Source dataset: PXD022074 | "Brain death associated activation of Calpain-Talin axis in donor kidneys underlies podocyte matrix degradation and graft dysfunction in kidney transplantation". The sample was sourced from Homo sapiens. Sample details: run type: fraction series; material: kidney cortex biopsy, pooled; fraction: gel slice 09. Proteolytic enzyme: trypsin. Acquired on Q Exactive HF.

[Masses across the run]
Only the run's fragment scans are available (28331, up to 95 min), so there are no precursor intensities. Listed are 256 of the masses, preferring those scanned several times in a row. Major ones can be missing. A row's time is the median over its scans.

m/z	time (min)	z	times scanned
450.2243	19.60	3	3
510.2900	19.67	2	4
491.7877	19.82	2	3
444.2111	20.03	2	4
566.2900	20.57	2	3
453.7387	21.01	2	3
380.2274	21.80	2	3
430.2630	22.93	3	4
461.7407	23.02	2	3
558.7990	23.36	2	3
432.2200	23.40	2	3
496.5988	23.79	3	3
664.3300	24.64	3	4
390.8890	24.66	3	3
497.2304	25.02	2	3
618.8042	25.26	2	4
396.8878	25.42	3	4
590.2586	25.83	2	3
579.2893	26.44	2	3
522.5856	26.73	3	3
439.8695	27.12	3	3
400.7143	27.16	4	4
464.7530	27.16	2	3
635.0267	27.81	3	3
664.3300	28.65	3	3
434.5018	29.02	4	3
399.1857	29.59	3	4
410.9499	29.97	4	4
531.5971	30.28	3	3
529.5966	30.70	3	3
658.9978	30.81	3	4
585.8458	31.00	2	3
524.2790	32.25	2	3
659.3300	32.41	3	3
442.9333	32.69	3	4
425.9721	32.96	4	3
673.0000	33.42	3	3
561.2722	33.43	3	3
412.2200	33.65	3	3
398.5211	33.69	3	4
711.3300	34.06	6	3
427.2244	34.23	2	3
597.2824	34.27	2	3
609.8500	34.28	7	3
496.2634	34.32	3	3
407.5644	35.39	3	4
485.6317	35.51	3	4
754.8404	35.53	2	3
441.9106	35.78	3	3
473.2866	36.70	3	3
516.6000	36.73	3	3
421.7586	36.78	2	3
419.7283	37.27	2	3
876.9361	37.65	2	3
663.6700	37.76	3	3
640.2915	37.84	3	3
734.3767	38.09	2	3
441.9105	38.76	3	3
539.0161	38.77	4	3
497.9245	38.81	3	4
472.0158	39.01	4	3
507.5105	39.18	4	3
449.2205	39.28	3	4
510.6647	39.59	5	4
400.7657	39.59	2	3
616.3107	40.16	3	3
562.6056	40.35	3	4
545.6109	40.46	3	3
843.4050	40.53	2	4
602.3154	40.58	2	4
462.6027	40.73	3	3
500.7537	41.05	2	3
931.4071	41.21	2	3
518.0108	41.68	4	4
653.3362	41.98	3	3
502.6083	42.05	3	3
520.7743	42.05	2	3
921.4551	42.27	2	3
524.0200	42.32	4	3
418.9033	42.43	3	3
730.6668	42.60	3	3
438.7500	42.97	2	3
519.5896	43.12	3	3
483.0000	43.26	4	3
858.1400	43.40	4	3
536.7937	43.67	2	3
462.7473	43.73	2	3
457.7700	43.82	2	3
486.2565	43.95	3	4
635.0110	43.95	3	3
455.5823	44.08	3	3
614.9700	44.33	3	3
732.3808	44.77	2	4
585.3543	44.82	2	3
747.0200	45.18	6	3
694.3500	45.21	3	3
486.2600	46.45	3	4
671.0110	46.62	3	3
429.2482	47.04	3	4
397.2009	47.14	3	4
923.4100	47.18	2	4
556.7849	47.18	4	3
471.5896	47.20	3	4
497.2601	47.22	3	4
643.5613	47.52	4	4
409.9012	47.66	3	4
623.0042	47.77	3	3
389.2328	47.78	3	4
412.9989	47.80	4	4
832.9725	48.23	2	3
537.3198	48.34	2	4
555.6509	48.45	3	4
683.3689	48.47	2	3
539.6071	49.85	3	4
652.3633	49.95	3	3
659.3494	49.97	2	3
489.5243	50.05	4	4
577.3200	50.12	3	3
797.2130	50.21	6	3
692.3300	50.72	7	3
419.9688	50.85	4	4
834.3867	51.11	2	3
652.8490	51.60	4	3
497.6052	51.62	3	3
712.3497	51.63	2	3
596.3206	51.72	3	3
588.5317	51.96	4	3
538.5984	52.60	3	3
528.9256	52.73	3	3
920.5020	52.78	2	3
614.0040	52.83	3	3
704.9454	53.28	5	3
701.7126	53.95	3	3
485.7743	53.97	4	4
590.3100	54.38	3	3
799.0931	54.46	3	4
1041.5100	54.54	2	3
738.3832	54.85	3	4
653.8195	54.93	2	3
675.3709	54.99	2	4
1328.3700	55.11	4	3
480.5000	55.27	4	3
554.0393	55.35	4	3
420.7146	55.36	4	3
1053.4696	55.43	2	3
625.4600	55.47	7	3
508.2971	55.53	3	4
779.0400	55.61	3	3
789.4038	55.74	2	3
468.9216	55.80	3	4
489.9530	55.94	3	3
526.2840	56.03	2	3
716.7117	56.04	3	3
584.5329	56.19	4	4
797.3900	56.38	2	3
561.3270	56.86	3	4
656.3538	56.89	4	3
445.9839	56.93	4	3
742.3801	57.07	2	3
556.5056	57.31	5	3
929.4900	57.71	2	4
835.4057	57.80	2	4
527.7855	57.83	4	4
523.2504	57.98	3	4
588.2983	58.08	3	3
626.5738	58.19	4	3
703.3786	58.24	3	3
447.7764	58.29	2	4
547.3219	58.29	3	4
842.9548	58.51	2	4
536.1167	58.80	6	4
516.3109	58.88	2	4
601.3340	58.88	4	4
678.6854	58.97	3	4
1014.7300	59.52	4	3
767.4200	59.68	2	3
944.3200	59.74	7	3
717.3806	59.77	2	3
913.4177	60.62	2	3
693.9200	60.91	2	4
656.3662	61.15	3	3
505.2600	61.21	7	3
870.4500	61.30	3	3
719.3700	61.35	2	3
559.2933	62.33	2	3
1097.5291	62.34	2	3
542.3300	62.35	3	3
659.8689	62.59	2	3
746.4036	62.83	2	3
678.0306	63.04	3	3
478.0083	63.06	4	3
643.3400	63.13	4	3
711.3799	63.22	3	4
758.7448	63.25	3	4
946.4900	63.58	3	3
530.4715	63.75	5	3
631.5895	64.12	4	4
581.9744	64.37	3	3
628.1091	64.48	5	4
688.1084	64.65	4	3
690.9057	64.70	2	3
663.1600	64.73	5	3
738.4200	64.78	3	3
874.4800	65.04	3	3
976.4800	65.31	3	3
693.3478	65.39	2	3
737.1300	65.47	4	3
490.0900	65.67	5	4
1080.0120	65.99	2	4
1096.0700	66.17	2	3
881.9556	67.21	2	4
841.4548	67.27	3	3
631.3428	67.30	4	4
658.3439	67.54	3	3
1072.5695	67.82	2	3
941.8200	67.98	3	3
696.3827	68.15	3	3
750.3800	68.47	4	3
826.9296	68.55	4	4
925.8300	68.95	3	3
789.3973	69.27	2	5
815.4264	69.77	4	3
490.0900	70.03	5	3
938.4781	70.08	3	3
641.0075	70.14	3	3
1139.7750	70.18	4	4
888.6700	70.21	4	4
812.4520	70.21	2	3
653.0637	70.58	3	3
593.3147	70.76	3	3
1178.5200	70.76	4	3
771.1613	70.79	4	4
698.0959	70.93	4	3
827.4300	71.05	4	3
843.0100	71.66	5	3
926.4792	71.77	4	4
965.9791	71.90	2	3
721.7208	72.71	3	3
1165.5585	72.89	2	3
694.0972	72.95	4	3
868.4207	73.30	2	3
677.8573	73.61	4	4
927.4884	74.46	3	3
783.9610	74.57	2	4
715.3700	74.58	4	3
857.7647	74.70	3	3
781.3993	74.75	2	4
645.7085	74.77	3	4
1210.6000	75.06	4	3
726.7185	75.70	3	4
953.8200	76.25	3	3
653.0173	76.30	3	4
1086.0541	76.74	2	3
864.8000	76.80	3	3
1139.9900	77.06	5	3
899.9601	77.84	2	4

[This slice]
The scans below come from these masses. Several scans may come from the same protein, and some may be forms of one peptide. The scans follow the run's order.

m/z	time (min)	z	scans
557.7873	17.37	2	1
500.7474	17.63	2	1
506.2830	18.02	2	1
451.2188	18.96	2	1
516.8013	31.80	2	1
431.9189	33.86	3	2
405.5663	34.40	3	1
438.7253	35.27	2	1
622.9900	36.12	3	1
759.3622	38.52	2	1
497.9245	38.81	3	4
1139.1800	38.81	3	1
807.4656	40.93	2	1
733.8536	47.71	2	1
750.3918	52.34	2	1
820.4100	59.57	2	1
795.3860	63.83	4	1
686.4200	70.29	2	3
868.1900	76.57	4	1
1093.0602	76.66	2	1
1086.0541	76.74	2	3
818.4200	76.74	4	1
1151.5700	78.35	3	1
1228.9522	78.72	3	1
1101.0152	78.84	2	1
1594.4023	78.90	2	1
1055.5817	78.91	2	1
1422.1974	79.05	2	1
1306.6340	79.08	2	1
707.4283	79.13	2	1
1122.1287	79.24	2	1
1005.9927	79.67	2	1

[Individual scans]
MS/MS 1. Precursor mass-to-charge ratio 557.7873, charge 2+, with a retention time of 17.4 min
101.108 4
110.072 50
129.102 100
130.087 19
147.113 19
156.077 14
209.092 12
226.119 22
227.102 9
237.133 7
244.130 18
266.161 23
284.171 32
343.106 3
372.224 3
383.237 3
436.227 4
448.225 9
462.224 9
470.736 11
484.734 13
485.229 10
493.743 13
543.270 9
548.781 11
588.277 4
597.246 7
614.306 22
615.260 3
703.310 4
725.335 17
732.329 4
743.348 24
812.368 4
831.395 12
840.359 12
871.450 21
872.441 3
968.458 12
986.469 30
Leading candidate: KDKEAC[Carbamidomethyl]VHK
Chance of being right: 0.99
Other candidates: nothing close
Ion assignments:
a1 101.11
immonium H 110.07
y1-H2O 129.10
y1-NH3 130.09
y1 147.11
b2-H2O 226.12
b2-NH3 227.10
internal VH 237.13
b2 244.13
y2-H2O 266.16
y2 284.17
b3 372.22
y3 383.24
y7^2+ 436.23
b8^2+ 484.73
y8-NH3^2+ 485.23
y8^2+ 493.74
y4 543.27
precursor-H2O^2+ 548.78
y5 614.31
y6-H2O 725.34
b6 732.33
y6 743.35
b7 831.40
y7 871.45
b8 968.46
y8 986.47

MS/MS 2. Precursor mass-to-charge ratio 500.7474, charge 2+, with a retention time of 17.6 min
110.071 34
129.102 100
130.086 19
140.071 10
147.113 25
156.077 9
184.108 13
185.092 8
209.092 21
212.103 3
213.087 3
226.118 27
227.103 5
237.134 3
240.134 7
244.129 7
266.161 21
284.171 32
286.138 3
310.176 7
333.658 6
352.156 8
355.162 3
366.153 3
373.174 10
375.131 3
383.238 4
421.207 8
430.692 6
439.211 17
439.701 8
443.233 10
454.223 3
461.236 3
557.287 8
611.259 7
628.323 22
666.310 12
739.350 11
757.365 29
Compared with scan 1, the neutral mass is about 114.08 Da lighter. Recurring here: scan 1's y1, y2 and y3. Moved by the same mass: scan 1's y7 to 757.37 (y6 here).
Leading candidate: DKEAC[Propionamide]VHK
Chance of being right: 0.90
Other candidates: nothing close
Ion assignments:
immonium H 110.07
y1-H2O 129.10
y1-NH3 130.09
y1 147.11
b2-H2O 226.12
b2-NH3 227.10
internal VH 237.13
b2 244.13
y2-H2O 266.16
y2 284.17
b3-H2O 355.16
b3 373.17
internal EAC[Propionamide] 375.13
y3 383.24
y7^2+ 443.23
y4 557.29
y5 628.32
y6-H2O 739.35
y6 757.37

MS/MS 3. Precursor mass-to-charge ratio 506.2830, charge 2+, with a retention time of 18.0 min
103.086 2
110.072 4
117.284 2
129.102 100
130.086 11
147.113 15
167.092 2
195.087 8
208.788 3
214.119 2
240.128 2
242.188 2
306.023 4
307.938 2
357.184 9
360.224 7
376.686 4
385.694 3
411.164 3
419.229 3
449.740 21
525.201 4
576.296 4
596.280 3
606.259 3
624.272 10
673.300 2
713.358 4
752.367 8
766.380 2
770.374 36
Leading candidate: LKGHTDNVK
Chance of being right: 0.99
Other candidates: nothing close
Ion assignments:
immonium H 110.07
y1-H2O 129.10
y1-NH3 130.09
y1 147.11
internal GH-CO 167.09
internal GH 195.09
internal NV 214.12
b2 242.19
y6^2+ 357.18
y3 360.22
y7-H2O^2+ 376.69
y7^2+ 385.69
internal GHTD 411.16
y8^2+ 449.74
y5 576.30
y6 713.36
y7-H2O 752.37
b7 766.38
y7 770.37

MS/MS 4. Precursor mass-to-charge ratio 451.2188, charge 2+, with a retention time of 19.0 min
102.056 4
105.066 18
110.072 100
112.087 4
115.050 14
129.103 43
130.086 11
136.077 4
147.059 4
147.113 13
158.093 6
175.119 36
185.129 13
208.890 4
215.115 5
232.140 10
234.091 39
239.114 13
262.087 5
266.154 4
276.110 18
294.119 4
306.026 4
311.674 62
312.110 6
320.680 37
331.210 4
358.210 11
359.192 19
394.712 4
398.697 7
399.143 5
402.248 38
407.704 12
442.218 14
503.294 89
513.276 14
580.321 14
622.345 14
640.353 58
Leading candidate: SC[Propionamide]HTAVGR
Chance of being right: 0.90
Other candidates: nothing close
Ion assignments:
immonium H 110.07
immonium R-NH3 112.09
y1-NH3 158.09
y1 175.12
y2-NH3 215.12
y2 232.14
a2 234.09
internal HT 239.11
b2 262.09
y6-H2O^2+ 311.67
y6^2+ 320.68
y3 331.21
y7-H2O^2+ 398.70
b3 399.14
y4 402.25
y7^2+ 407.70
precursor-H2O^2+ 442.22
y5 503.29
y6-H2O 622.35
y6 640.35

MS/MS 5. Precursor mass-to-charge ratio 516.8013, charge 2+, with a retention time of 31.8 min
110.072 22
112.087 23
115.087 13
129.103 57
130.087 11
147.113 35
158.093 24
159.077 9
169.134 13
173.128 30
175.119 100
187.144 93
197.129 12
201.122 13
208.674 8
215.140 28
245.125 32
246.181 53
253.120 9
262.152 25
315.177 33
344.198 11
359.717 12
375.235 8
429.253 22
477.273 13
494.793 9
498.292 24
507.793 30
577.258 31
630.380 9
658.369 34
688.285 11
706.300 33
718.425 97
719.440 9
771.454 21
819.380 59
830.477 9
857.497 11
Leading candidate: GTRPFVISR
Chance of being right: 0.99
Other candidates: nothing close
Ion assignments:
immonium R-NH3 112.09
y1-NH3 158.09
b2 159.08
internal IS-CO 173.13
y1 175.12
internal IS 201.12
y2-NH3 245.13
y2 262.15
b3 315.18
internal PFV 344.20
y6^2+ 359.72
y3 375.24
y7-NH3^2+ 429.25
precursor-H2O^2+ 507.79
b6 658.37
y6 718.43
b7 771.45
y7-NH3 857.50

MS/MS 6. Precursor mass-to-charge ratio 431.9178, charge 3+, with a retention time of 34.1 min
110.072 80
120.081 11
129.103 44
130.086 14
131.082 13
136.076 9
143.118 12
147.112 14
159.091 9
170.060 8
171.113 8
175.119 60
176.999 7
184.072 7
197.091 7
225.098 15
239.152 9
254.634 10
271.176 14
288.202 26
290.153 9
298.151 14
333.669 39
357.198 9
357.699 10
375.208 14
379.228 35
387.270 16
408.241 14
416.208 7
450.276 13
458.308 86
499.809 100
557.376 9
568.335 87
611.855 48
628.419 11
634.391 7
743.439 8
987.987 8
Leading candidate: ASHVRDAVAVIR
Chance of being right: 0.99
Other candidates: nothing close
Ion assignments:
immonium H 110.07
a2 131.08
internal AV-CO 143.12
internal AV 171.11
y1 175.12
internal SH 225.10
y2-NH3 271.18
y2 288.20
b6^2+ 333.67
y10^3+ 379.23
y3 387.27
y11^3+ 408.24
y8^2+ 450.28
y4 458.31
y9^2+ 499.81
y5 557.38
y10^2+ 568.34
y11^2+ 611.86
y6 628.42
y7 743.44

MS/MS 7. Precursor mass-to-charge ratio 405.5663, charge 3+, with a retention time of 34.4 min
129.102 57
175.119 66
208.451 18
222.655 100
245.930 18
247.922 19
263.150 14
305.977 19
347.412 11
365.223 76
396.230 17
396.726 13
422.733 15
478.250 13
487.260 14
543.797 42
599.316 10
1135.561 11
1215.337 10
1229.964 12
Leading candidate: KLEDLGDLRR
Chance of being right: 0.99
Other candidates: nothing close
Ion assignments:
y1 175.12
y3^2+ 222.66
y6^2+ 365.22
y7^2+ 422.73
y8-H2O^2+ 478.25
y8^2+ 487.26
y9^2+ 543.80
y5-NH3 599.32

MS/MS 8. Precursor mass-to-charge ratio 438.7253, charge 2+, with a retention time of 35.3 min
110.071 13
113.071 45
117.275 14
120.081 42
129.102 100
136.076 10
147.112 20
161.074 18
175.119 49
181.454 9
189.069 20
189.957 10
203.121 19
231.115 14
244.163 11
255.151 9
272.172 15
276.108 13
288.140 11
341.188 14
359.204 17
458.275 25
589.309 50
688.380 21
Leading candidate: GMVMVSPR
Chance of being right: 0.99
Other candidates: nothing close
Ion assignments:
a2 161.07
y1 175.12
b2 189.07
internal MV-CO 203.12
internal MV 231.12
y2 272.17
b3 288.14
y3-H2O 341.19
y3 359.20
y4 458.28
y5 589.31
y6 688.38

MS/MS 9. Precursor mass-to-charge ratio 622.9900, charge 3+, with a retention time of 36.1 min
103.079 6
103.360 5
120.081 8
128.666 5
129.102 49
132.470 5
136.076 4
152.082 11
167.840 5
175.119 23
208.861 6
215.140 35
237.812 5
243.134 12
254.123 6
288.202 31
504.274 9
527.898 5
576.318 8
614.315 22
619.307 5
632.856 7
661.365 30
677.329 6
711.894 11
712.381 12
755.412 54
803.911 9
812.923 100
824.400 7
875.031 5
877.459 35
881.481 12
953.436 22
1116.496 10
Leading candidate: IEDSTGLNRPGPAPLSSR
Chance of being right: 0.90
Other candidates: nothing close
Ion assignments:
y1 175.12
a2 215.14
b2 243.13
y11^2+ 576.32
b12^2+ 619.31
y12^2+ 632.86
y13^2+ 661.37
y14^2+ 711.89
y15^2+ 755.41
y16-H2O^2+ 803.91
y16^2+ 812.92
y17^2+ 877.46
y9 881.48

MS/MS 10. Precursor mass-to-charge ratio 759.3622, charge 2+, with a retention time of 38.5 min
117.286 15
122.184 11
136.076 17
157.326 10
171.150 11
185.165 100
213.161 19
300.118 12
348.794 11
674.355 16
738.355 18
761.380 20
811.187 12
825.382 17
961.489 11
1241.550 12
Leading candidate: LVTDTYSPVM[Oxidation]M[Oxidation]TK
Chance of being right: 0.90
Other candidates: nothing close
Ion assignments:
immonium Y 136.08
a2 185.17
b2 213.16
y6-CH4SO 674.36
y6 738.36
y7 825.38

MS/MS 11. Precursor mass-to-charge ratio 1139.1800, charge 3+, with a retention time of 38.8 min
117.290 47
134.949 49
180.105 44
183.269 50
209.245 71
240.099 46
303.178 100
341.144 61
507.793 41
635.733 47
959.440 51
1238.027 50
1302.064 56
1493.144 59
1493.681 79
Leading candidate: EQTAPTGQGADIEADQGGEAADSQ[Deamidated]REEAIADQR
Chance of being right: 0.25
Other candidates: EQTAPTGQGADIEADQ[Deamidated]GGEAADSQREEAIADQR - 0.20
Ion assignments for the leading candidate:
b2-H2O 240.10
y2 303.18
b3-H2O 341.14
y23^2+ 1238.03
y25^2+ 1302.06
y29^2+ 1493.68

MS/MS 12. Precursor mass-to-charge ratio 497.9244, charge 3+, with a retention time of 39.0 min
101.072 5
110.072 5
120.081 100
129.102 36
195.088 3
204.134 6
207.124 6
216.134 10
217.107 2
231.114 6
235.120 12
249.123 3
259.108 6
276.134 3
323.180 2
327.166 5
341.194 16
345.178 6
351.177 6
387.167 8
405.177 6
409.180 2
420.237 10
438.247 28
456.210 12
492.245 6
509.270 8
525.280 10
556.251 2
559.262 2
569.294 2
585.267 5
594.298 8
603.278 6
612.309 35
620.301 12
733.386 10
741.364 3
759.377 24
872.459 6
Leading candidate: SKEFQLFSSPHGK
Chance of being right: 0.99
Other candidates: nothing close
Ion assignments:
immonium Q 101.07
immonium H 110.07
immonium F 120.08
y1-H2O 129.10
internal HG 195.09
y2 204.13
internal PH-CO 207.12
b2 216.13
internal PH 235.12
internal FQ 276.13
y3-H2O 323.18
b3-H2O 327.17
y3 341.19
b3 345.18
internal EFQ-H2O 387.17
internal EFQ 405.18
internal SSPH 409.18
y4-H2O 420.24
y4 438.25
b4 492.25
y5 525.28
y6-H2O 594.30
b5-NH3 603.28
y6 612.31
b5 620.30
b6 733.39
y7-H2O 741.36
y7 759.38
y8 872.46

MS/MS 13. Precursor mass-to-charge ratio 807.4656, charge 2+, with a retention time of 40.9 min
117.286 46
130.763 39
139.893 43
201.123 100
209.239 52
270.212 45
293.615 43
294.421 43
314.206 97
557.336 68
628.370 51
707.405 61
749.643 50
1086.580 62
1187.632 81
Leading candidate: SILLTSQDKAPSVVR
Chance of being right: 0.90
Other candidates: nothing close
Ion assignments:
b2 201.12
b3 314.21
y5 557.34
y6 628.37
y13^2+ 707.41
y10 1086.58
y11 1187.63

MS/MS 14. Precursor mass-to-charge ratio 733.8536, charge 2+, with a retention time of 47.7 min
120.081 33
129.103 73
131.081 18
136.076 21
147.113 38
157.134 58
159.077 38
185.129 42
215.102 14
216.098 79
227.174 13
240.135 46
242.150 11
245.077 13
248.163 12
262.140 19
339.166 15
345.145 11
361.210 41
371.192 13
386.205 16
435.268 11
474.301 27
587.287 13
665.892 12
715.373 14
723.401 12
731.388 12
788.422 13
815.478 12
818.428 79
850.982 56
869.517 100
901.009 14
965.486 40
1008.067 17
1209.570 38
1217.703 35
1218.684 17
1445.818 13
Leading candidate: GTVDEFSGAEIVDK
Chance of being right: 0.99
Other candidates: nothing close
Ion assignments:
immonium F 120.08
y1-H2O 129.10
a2 131.08
y1 147.11
b2 159.08
internal SGA 216.10
b3-H2O 240.14
y2 262.14
internal SGAE 345.15
y3 361.21
internal GAEI 371.19
y4 474.30
y7 731.39
y8 818.43
y9 965.49
y11 1209.57

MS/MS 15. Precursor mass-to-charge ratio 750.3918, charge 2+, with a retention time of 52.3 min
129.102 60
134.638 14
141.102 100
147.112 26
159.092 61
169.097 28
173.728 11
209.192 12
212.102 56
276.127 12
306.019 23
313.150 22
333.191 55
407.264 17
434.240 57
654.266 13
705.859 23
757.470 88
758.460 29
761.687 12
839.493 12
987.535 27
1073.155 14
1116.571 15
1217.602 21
Leading candidate: APNTETEPLLTWK
Chance of being right: 0.99
Other candidates: nothing close
Ion assignments:
y1-H2O 129.10
a2 141.10
y1 147.11
immonium W 159.09
b2 169.10
internal PN 212.10
internal PNT 313.15
y2 333.19
y3 434.24
y12-H2O^2+ 705.86

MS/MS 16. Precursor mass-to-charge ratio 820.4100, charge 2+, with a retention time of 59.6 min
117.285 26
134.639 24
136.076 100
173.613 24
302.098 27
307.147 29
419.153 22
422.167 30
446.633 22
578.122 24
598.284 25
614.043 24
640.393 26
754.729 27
Leading candidate: EGDYIVSIQLVDC[Carbamidomethyl]K selected as M+1
Chance of being right: 0.55
Other candidates: nothing close
Ion assignments:
immonium Y 136.08
b3 302.10
y2 307.15
y3 422.17

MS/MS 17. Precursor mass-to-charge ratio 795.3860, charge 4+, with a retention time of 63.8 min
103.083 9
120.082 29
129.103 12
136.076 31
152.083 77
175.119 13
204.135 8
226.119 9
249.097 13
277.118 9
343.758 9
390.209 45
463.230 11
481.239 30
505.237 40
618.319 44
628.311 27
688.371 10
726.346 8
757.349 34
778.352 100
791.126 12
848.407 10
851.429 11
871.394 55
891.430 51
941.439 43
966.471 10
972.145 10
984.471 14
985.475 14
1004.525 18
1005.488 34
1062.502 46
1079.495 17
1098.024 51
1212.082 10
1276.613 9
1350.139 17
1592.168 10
Leading candidate: [Acetyl]-HSTIFENLANKADRDQYELLC[Carbamidomethyl]LDNTR
Chance of being right: 0.85
Other candidates: nothing close
Ion assignments:
immonium F 120.08
immonium Y 136.08
a1 152.08
y1 175.12
b2-H2O 249.10
internal FE 277.12
y3 390.21
b4-H2O 463.23
b4 481.24
y4 505.24
y5 618.32
b5 628.31
b6 757.35
y6 778.35
precursor-NH3^4+ 791.13
y13^2+ 848.41
b7 871.39
y7 891.43
y15^2+ 941.44
b8-H2O 966.47
b8 984.47
b8 M+1 985.48
y8 1004.53
y16^2+ 1005.49
y17^2+ 1062.50
b18-NH3^2+ 1079.50
y18^2+ 1098.02

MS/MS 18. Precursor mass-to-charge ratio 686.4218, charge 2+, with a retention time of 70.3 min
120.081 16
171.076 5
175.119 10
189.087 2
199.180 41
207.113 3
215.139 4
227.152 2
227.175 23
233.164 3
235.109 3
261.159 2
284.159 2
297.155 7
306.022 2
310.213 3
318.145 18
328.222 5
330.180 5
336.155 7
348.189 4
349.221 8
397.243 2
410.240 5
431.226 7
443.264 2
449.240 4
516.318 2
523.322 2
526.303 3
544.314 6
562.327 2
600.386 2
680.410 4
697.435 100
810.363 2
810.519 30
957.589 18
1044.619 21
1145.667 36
Leading candidate: LLTSFLPAQLLR
Chance of being right: 0.99
Other candidates: nothing close
Ion assignments:
immonium F 120.08
internal TS-H2O 171.08
y1 175.12
internal TS 189.09
a2 199.18
internal SF-CO 207.11
internal LT 215.14
b2 227.18
internal FL-CO 233.16
internal SF 235.11
internal FL 261.16
internal PAQ 297.16
b3-H2O 310.21
internal TSF-H2O 318.15
b3 328.22
internal SFL-H2O 330.18
internal TSF 336.16
internal SFL 348.19
y6^2+ 349.22
b4-H2O 397.24
internal LPAQ 410.24
internal LTSF 449.24
internal PAQLL 523.32
b5-H2O 544.31
b5 562.33
y5 600.39
y6-NH3 680.41
y6 697.44
y7 810.52
y8 957.59
y9 1044.62
y10 1145.67

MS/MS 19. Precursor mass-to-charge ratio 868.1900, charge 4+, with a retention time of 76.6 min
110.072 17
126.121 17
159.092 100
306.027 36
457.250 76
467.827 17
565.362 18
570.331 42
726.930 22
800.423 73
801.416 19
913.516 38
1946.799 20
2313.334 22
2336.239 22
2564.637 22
Leading candidate: QM[Oxidation]DC[Carbamidomethyl]NWELHKEVGTTPIVTWLLTEIPAGGR selected as M+2
Chance of being right: 0.55
Other candidates: nothing close
Ion assignments:
immonium H 110.07
immonium W 159.09
y5 457.25
y6 570.33
y8 800.42
y9 913.52

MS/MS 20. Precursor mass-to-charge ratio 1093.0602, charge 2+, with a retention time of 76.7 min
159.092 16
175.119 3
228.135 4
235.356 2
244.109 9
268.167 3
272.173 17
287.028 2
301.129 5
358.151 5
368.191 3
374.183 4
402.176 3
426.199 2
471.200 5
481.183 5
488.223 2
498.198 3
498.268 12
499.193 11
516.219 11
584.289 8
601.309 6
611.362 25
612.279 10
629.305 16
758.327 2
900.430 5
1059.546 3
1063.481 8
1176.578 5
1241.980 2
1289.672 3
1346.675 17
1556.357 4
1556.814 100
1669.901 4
Leading candidate: none found

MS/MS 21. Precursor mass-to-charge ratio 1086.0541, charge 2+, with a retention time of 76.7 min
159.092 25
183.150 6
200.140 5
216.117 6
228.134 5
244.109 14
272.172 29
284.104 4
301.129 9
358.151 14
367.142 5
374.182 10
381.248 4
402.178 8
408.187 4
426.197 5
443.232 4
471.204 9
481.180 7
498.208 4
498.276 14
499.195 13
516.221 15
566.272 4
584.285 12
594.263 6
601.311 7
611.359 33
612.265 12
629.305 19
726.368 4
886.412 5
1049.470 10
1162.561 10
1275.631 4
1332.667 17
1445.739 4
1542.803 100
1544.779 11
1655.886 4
Leading candidate: SAGWNIPIGLLYC[Carbamidomethyl]DLPEPR
Chance of being right: 0.99
Other candidates: nothing close
Ion assignments:
immonium W 159.09
internal NI-CO 200.14
internal NI 228.13
internal GW 244.11
y2 272.17
internal WN 301.13
internal GWN 358.15
a4 374.18
internal IPIG 381.25
b4 402.18
b5-H2O 498.21
y4 498.28
b5-NH3 499.20
b5 516.22
a6 601.31
y5 611.36
b6 629.31
b7 726.37
y7 886.41
y8 1049.47
y9 1162.56
y10 1275.63
y11 1332.67
b13 1445.74
y13 1542.80
y14 1655.89

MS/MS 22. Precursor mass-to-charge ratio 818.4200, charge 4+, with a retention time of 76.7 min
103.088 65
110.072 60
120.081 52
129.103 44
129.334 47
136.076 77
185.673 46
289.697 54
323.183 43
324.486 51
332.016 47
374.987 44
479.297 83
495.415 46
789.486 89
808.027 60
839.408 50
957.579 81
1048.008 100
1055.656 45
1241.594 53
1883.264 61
Leading candidate: AAGVLNYLKDTFTHTPSYDMSPAMLSVLVK selected as M+1
Chance of being right: 0.60
Other candidates: nothing close
Ion assignments:
immonium H 110.07
immonium F 120.08
y1-H2O 129.10
immonium Y 136.08
y9^2+ 479.30
y7 789.49
y9 957.58
b19^2+ 1048.01

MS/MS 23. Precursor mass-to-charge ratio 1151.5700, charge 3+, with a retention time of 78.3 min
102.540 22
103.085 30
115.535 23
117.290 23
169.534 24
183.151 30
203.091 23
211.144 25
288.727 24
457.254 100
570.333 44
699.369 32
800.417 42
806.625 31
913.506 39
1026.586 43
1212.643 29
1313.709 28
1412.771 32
Leading candidate: QMDC[Carbamidomethyl]N[Deamidated]WELHKEVGTTPIVTWLLTEIPAGGR
Chance of being right: 0.50
Other candidates: QMDC[Carbamidomethyl]NWELHKEVGTTPIVTWLLTEIPAGGR selected as M+1 - 0.30; Q[Deamidated]MDC[Carbamidomethyl]NWELHKEVGTTPIVTWLLTEIPAGGR - 0.05
Ion assignments for the leading candidate:
internal PI 211.14
y5 457.25
y6 570.33
y7 699.37
y8 800.42
y9 913.51
y10 1026.59
y11 1212.64
y12 1313.71
y13 1412.77

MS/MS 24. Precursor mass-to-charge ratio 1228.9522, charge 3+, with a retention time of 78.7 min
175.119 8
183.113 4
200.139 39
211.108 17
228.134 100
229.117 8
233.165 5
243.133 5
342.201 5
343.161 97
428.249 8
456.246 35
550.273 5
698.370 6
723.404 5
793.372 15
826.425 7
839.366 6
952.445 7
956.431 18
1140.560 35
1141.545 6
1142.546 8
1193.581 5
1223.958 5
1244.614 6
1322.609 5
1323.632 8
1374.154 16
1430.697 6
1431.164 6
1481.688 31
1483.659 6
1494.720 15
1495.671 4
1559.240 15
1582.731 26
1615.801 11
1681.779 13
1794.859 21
Leading candidate: NLDILEGAITSAADQGAHIIVTPEDAIYGWNFNR
Chance of being right: 0.90
Other candidates: nothing close
Ion assignments:
y1 175.12
a2 200.14
b2-NH3 211.11
b2 228.13
internal LD 229.12
internal LE 243.13
internal LDI 342.20
b3 343.16
a4 428.25
b4 456.25
y4 550.27
b6 698.37
y6 793.37
b8 826.43
y7 956.43
y9 1140.56
y20-NH3^2+ 1142.55
y12 1481.69
b15-H2O 1494.72
y13 1582.73
y14 1681.78
y15 1794.86

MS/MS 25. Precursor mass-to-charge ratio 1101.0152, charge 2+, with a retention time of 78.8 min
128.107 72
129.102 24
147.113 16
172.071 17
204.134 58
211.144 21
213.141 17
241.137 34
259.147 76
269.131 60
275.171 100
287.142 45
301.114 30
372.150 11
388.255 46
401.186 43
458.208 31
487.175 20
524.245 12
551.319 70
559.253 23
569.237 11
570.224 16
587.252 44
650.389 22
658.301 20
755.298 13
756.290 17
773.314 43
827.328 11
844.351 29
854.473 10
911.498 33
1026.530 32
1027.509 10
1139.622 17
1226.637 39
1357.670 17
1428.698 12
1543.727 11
Leading candidate: [Acetyl]-IMNGEADAMSLDGGFVYIAGK
Chance of being right: 0.80
Other candidates: nothing close
Ion assignments:
a1 128.11
y1-H2O 129.10
y1 147.11
internal NG 172.07
y2 204.13
a2 259.15
b2-H2O 269.13
y3 275.17
b2 287.14
internal NGE 301.11
internal NGEA 372.15
y4 388.26
b3 401.19
b4 458.21
y5 551.32
a5 559.25
b5-H2O 569.24
b5-NH3 570.22
b5 587.25
y6 650.39
b7-H2O 755.30
b7-NH3 756.29
b7 773.31
b8-NH3 827.33
b8 844.35
y8 854.47
y9 911.50
y10 1026.53
y11 1139.62
y12 1226.64
y13 1357.67
y15 1543.73

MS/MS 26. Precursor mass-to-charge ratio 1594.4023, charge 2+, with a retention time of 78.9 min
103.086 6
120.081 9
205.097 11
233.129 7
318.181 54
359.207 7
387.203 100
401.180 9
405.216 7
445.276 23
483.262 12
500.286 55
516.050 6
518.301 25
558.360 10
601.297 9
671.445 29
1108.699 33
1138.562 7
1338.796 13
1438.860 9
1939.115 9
Leading candidate: GFLISIPYSASIGGTATLTGTAPNLILLGQLK
Chance of being right: 0.90
Other candidates: nothing close
Ion assignments:
immonium F 120.08
b2 205.10
b3 318.18
y4 445.28
b5-H2O 500.29
b5 518.30
y5 558.36
y6 671.45
y10 1108.70
y14 1438.86
y20 1939.12

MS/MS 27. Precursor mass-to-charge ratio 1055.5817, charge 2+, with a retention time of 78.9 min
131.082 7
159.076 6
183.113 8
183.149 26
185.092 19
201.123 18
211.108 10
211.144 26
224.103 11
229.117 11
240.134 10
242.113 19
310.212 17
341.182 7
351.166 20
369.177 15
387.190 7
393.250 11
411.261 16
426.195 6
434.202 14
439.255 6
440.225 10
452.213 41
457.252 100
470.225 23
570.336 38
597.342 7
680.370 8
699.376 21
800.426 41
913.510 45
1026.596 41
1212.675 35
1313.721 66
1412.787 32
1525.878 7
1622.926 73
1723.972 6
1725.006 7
Leading candidate: EVGTTPIVTWLLTEIPAGGR
Chance of being right: 0.99
Other candidates: nothing close
Ion assignments:
internal GT-CO 131.08
internal GT 159.08
internal PI-CO 183.15
a2 201.12
b2-H2O 211.11
internal PI 211.14
b2 229.12
internal PIV 310.21
b4-H2O 369.18
b4 387.19
internal TPIV 411.26
y5-NH3 440.23
y5 457.25
b5-H2O 470.23
y6 570.34
internal PIVTW 597.34
y7 699.38
y8 800.43
y9 913.51
y10 1026.60
y11 1212.68
y12 1313.72
y13 1412.79
y14 1525.88
y15 1622.93
y16 1723.97

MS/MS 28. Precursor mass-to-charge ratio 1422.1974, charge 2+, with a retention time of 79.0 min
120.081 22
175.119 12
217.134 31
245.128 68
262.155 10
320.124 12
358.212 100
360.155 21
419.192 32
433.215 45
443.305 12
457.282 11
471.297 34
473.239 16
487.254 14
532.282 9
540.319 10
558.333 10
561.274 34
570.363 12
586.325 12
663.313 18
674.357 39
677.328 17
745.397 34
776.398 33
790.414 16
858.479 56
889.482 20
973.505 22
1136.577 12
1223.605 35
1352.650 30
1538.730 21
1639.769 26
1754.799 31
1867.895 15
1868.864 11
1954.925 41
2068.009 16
Leading candidate: VGFDPFLLSIDTWESYDLALQGSNR
Chance of being right: 0.99
Other candidates: nothing close
Ion assignments:
immonium F 120.08
y1 175.12
internal PF-CO 217.13
internal PF 245.13
internal GFD 320.12
internal PFL 358.21
internal FDP 360.16
b4 419.19
y4 433.22
internal PFLL 471.30
internal DPFL 473.24
y5 561.27
b6 663.31
y6 674.36
y7 745.40
b7 776.40
y8 858.48
b8 889.48
y9 973.51
y10 1136.58
y11 1223.61
y12 1352.65
y13 1538.73
y14 1639.77
y15 1754.80
y16 1867.90
y17 1954.93
y18 2068.01

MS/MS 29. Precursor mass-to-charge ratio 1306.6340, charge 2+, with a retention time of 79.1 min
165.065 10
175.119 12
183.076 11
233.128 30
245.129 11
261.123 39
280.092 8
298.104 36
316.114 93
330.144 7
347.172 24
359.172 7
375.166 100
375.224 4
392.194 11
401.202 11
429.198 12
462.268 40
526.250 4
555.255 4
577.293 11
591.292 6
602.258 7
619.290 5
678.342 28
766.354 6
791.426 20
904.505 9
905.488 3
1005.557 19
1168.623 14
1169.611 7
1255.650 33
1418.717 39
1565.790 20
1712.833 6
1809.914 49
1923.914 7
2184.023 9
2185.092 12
Leading candidate: [Acetyl]-ASDIPYNPFFYSYTLLTDSSIR
Chance of being right: 0.85
Other candidates: nothing close
Ion assignments:
y1 175.12
b2-H2O 183.08
internal PY-CO 233.13
internal PF 245.13
internal PY 261.12
b3-H2O 298.10
b3 316.11
internal NPF 359.17
internal PYN 375.17
internal PFF 392.19
a4 401.20
b4 429.20
y4 462.27
b5 526.25
y5 577.29
internal PYNPF 619.29
y6 678.34
internal PYNPFF 766.35
y7 791.43
y8 904.51
y9 1005.56
y10 1168.62
y11 1255.65
y12 1418.72
y13 1565.79
y15 1809.91

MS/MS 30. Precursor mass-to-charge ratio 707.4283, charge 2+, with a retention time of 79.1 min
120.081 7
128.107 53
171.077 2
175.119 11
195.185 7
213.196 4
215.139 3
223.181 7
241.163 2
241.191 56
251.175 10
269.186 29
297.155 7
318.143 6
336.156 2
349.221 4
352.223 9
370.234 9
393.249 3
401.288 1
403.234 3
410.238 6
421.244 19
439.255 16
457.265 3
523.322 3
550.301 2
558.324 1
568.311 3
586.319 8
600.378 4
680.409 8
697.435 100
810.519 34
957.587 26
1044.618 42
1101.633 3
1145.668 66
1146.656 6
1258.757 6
Against scan 18, this peptide measures about 42.01 Da heavier. Recurring here: scan 18's y1, y5, y6, y6^2+, y7, y8, y9 and y10. Moved by the same mass: that scan's b2 to 269.19, b3 to 370.23.
Leading candidate: [Acetyl]-LLTSFLPAQLLR
Chance of being right: 0.85
Other candidates: nothing close
Ion assignments:
immonium F 120.08
a1 128.11
y1 175.12
internal LT 215.14
a2 241.19
b2-H2O 251.18
b2 269.19
internal PAQ 297.16
internal TSF-H2O 318.14
internal TSF 336.16
y6^2+ 349.22
b3-H2O 352.22
b3 370.23
y3 401.29
internal LPAQ 410.24
b4-H2O 439.26
b4 457.27
internal PAQLL 523.32
b5-H2O 586.32
y5 600.38
y6-NH3 680.41
y6 697.44
y7 810.52
y8 957.59
y9 1044.62
y10 1145.67
y11 1258.76

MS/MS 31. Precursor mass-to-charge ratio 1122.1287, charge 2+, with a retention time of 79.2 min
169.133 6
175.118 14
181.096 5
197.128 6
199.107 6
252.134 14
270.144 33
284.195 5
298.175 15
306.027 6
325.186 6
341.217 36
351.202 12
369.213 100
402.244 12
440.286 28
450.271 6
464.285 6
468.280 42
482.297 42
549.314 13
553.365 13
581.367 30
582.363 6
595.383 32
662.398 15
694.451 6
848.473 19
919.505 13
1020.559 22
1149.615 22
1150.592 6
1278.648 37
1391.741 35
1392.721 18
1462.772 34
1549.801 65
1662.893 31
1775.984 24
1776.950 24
Leading candidate: VPTAVLLSALEETAWLFNLR
Chance of being right: 0.99
Other candidates: nothing close
Ion assignments:
a2 169.13
y1 175.12
internal PT-H2O 181.10
b2 197.13
internal PT 199.11
internal PTA-H2O 252.13
internal PTA 270.14
internal AVL 284.20
b3 298.18
a4 341.22
b4-H2O 351.20
b4 369.21
y3 402.24
a5 440.29
b5-H2O 450.27
b5 468.28
internal PTAVL 482.30
y4 549.31
b6 581.37
internal PTAVLL 595.38
y5 662.40
b7 694.45
y6 848.47
y7 919.51
y8 1020.56
y9 1149.62
y10 1278.65
y11 1391.74
y12 1462.77
y13 1549.80
y14 1662.89
y15 1775.98

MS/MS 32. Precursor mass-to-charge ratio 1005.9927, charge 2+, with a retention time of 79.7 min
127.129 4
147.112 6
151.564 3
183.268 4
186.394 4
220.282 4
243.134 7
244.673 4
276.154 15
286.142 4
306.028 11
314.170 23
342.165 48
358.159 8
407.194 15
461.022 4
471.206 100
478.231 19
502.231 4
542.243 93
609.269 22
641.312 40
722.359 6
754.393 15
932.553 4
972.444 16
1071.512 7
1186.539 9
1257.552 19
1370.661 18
Leading candidate: [Acetyl]-ADLEAVLADVSYLMAMEK
Chance of being right: 0.99
Other candidates: nothing close
Ion assignments:
y1 147.11
internal LE 243.13
y2 276.15
a3 314.17
b3 342.17
internal DLE 358.16
y3 407.19
b4 471.21
y4 478.23
b5 542.24
y5 609.27
b6 641.31
y6 722.36
b7 754.39
y8 972.44
y9 1071.51
y10 1186.54
y12 1370.66

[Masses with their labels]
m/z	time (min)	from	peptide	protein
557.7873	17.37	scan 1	KDKEAC[Carbamidomethyl]VHK	TF
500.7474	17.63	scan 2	DKEAC[Propionamide]VHK	TF
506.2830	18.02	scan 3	LKGHTDNVK	WDR48
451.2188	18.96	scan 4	SC[Propionamide]HTAVGR	TF
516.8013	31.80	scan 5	GTRPFVISR	GAA
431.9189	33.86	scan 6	ASHVRDAVAVIR	XPNPEP2
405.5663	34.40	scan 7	KLEDLGDLRR	HOOK3
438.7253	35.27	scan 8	GMVMVSPR	GTPBP1
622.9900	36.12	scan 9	IEDSTGLNRPGPAPLSSR	TCF25
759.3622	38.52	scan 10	LVTDTYSPVM[Oxidation]M[Oxidation]TK	XPNPEP2
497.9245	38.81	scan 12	SKEFQLFSSPHGK	TF
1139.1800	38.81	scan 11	EQTAPTGQGADIEADQGGEAADSQ[Deamidated]REEAIADQR (only a guess)	CCDC8, if the peptide is right
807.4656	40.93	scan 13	SILLTSQDKAPSVVR	RGL3
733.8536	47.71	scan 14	GTVDEFSGAEIVDK	XPNPEP2
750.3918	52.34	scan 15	APNTETEPLLTWK	SLC13A3
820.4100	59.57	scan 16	EGDYIVSIQLVDC[Carbamidomethyl]K selected as M+1 (uncertain)	RHPN2, if the peptide is right
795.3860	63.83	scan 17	[Acetyl]-HSTIFENLANKADRDQYELLC[Carbamidomethyl]LDNTR	TF
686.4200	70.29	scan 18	LLTSFLPAQLLR	SLC3A2
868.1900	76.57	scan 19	QM[Oxidation]DC[Carbamidomethyl]NWELHKEVGTTPIVTWLLTEIPAGGR selected as M+2 (uncertain)	XPNPEP2, if the peptide is right
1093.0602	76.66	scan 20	unassigned	-
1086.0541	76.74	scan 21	SAGWNIPIGLLYC[Carbamidomethyl]DLPEPR	TF
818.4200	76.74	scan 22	AAGVLNYLKDTFTHTPSYDMSPAMLSVLVK selected as M+1 (uncertain)	RHPN2, if the peptide is right
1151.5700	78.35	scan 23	QMDC[Carbamidomethyl]N[Deamidated]WELHKEVGTTPIVTWLLTEIPAGGR (uncertain)	XPNPEP2
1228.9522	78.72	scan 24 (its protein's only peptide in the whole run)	NLDILEGAITSAADQGAHIIVTPEDAIYGWNFNR	VNN1 (rests on one peptide)
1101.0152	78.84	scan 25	[Acetyl]-IMNGEADAMSLDGGFVYIAGK (uncertain)	TF, if the peptide is right
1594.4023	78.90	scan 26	GFLISIPYSASIGGTATLTGTAPNLILLGQLK	SLC13A3
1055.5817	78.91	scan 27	EVGTTPIVTWLLTEIPAGGR	XPNPEP2
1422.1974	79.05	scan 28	VGFDPFLLSIDTWESYDLALQGSNR	XPNPEP2
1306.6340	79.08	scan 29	[Acetyl]-ASDIPYNPFFYSYTLLTDSSIR	XPNPEP2
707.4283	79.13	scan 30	[Acetyl]-LLTSFLPAQLLR	SLC3A2
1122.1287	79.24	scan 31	VPTAVLLSALEETAWLFNLR	XPNPEP2
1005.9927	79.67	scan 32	[Acetyl]-ADLEAVLADVSYLMAMEK	GRK2 (or a close relative)

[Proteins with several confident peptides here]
- Scans 1, 2, 4, 12, 17 and 21: 6 peptides of Serotransferrin (TF, P02787). These scans cover residues 144-162, 226-251, 298-310, 468-475 and 610-618 of its 698 residues. Scan 25 may belong here too.
- Scans 6, 10, 14, 23, 27, 28, 29 and 31: 8 peptides of Xaa-Pro aminopeptidase 2 (XPNPEP2, O43895). These scans cover residues 124-178, 233-274, 342-354, 367-378 and 390-403 of its 674 residues. Scan 19 may belong here too.
- Scans 15 and 26: 2 peptides of Na(+)/dicarboxylate cotransporter 3 (SLC13A3, Q8WWT9). These scans cover residues 233-264 and 407-419 of its 602 residues.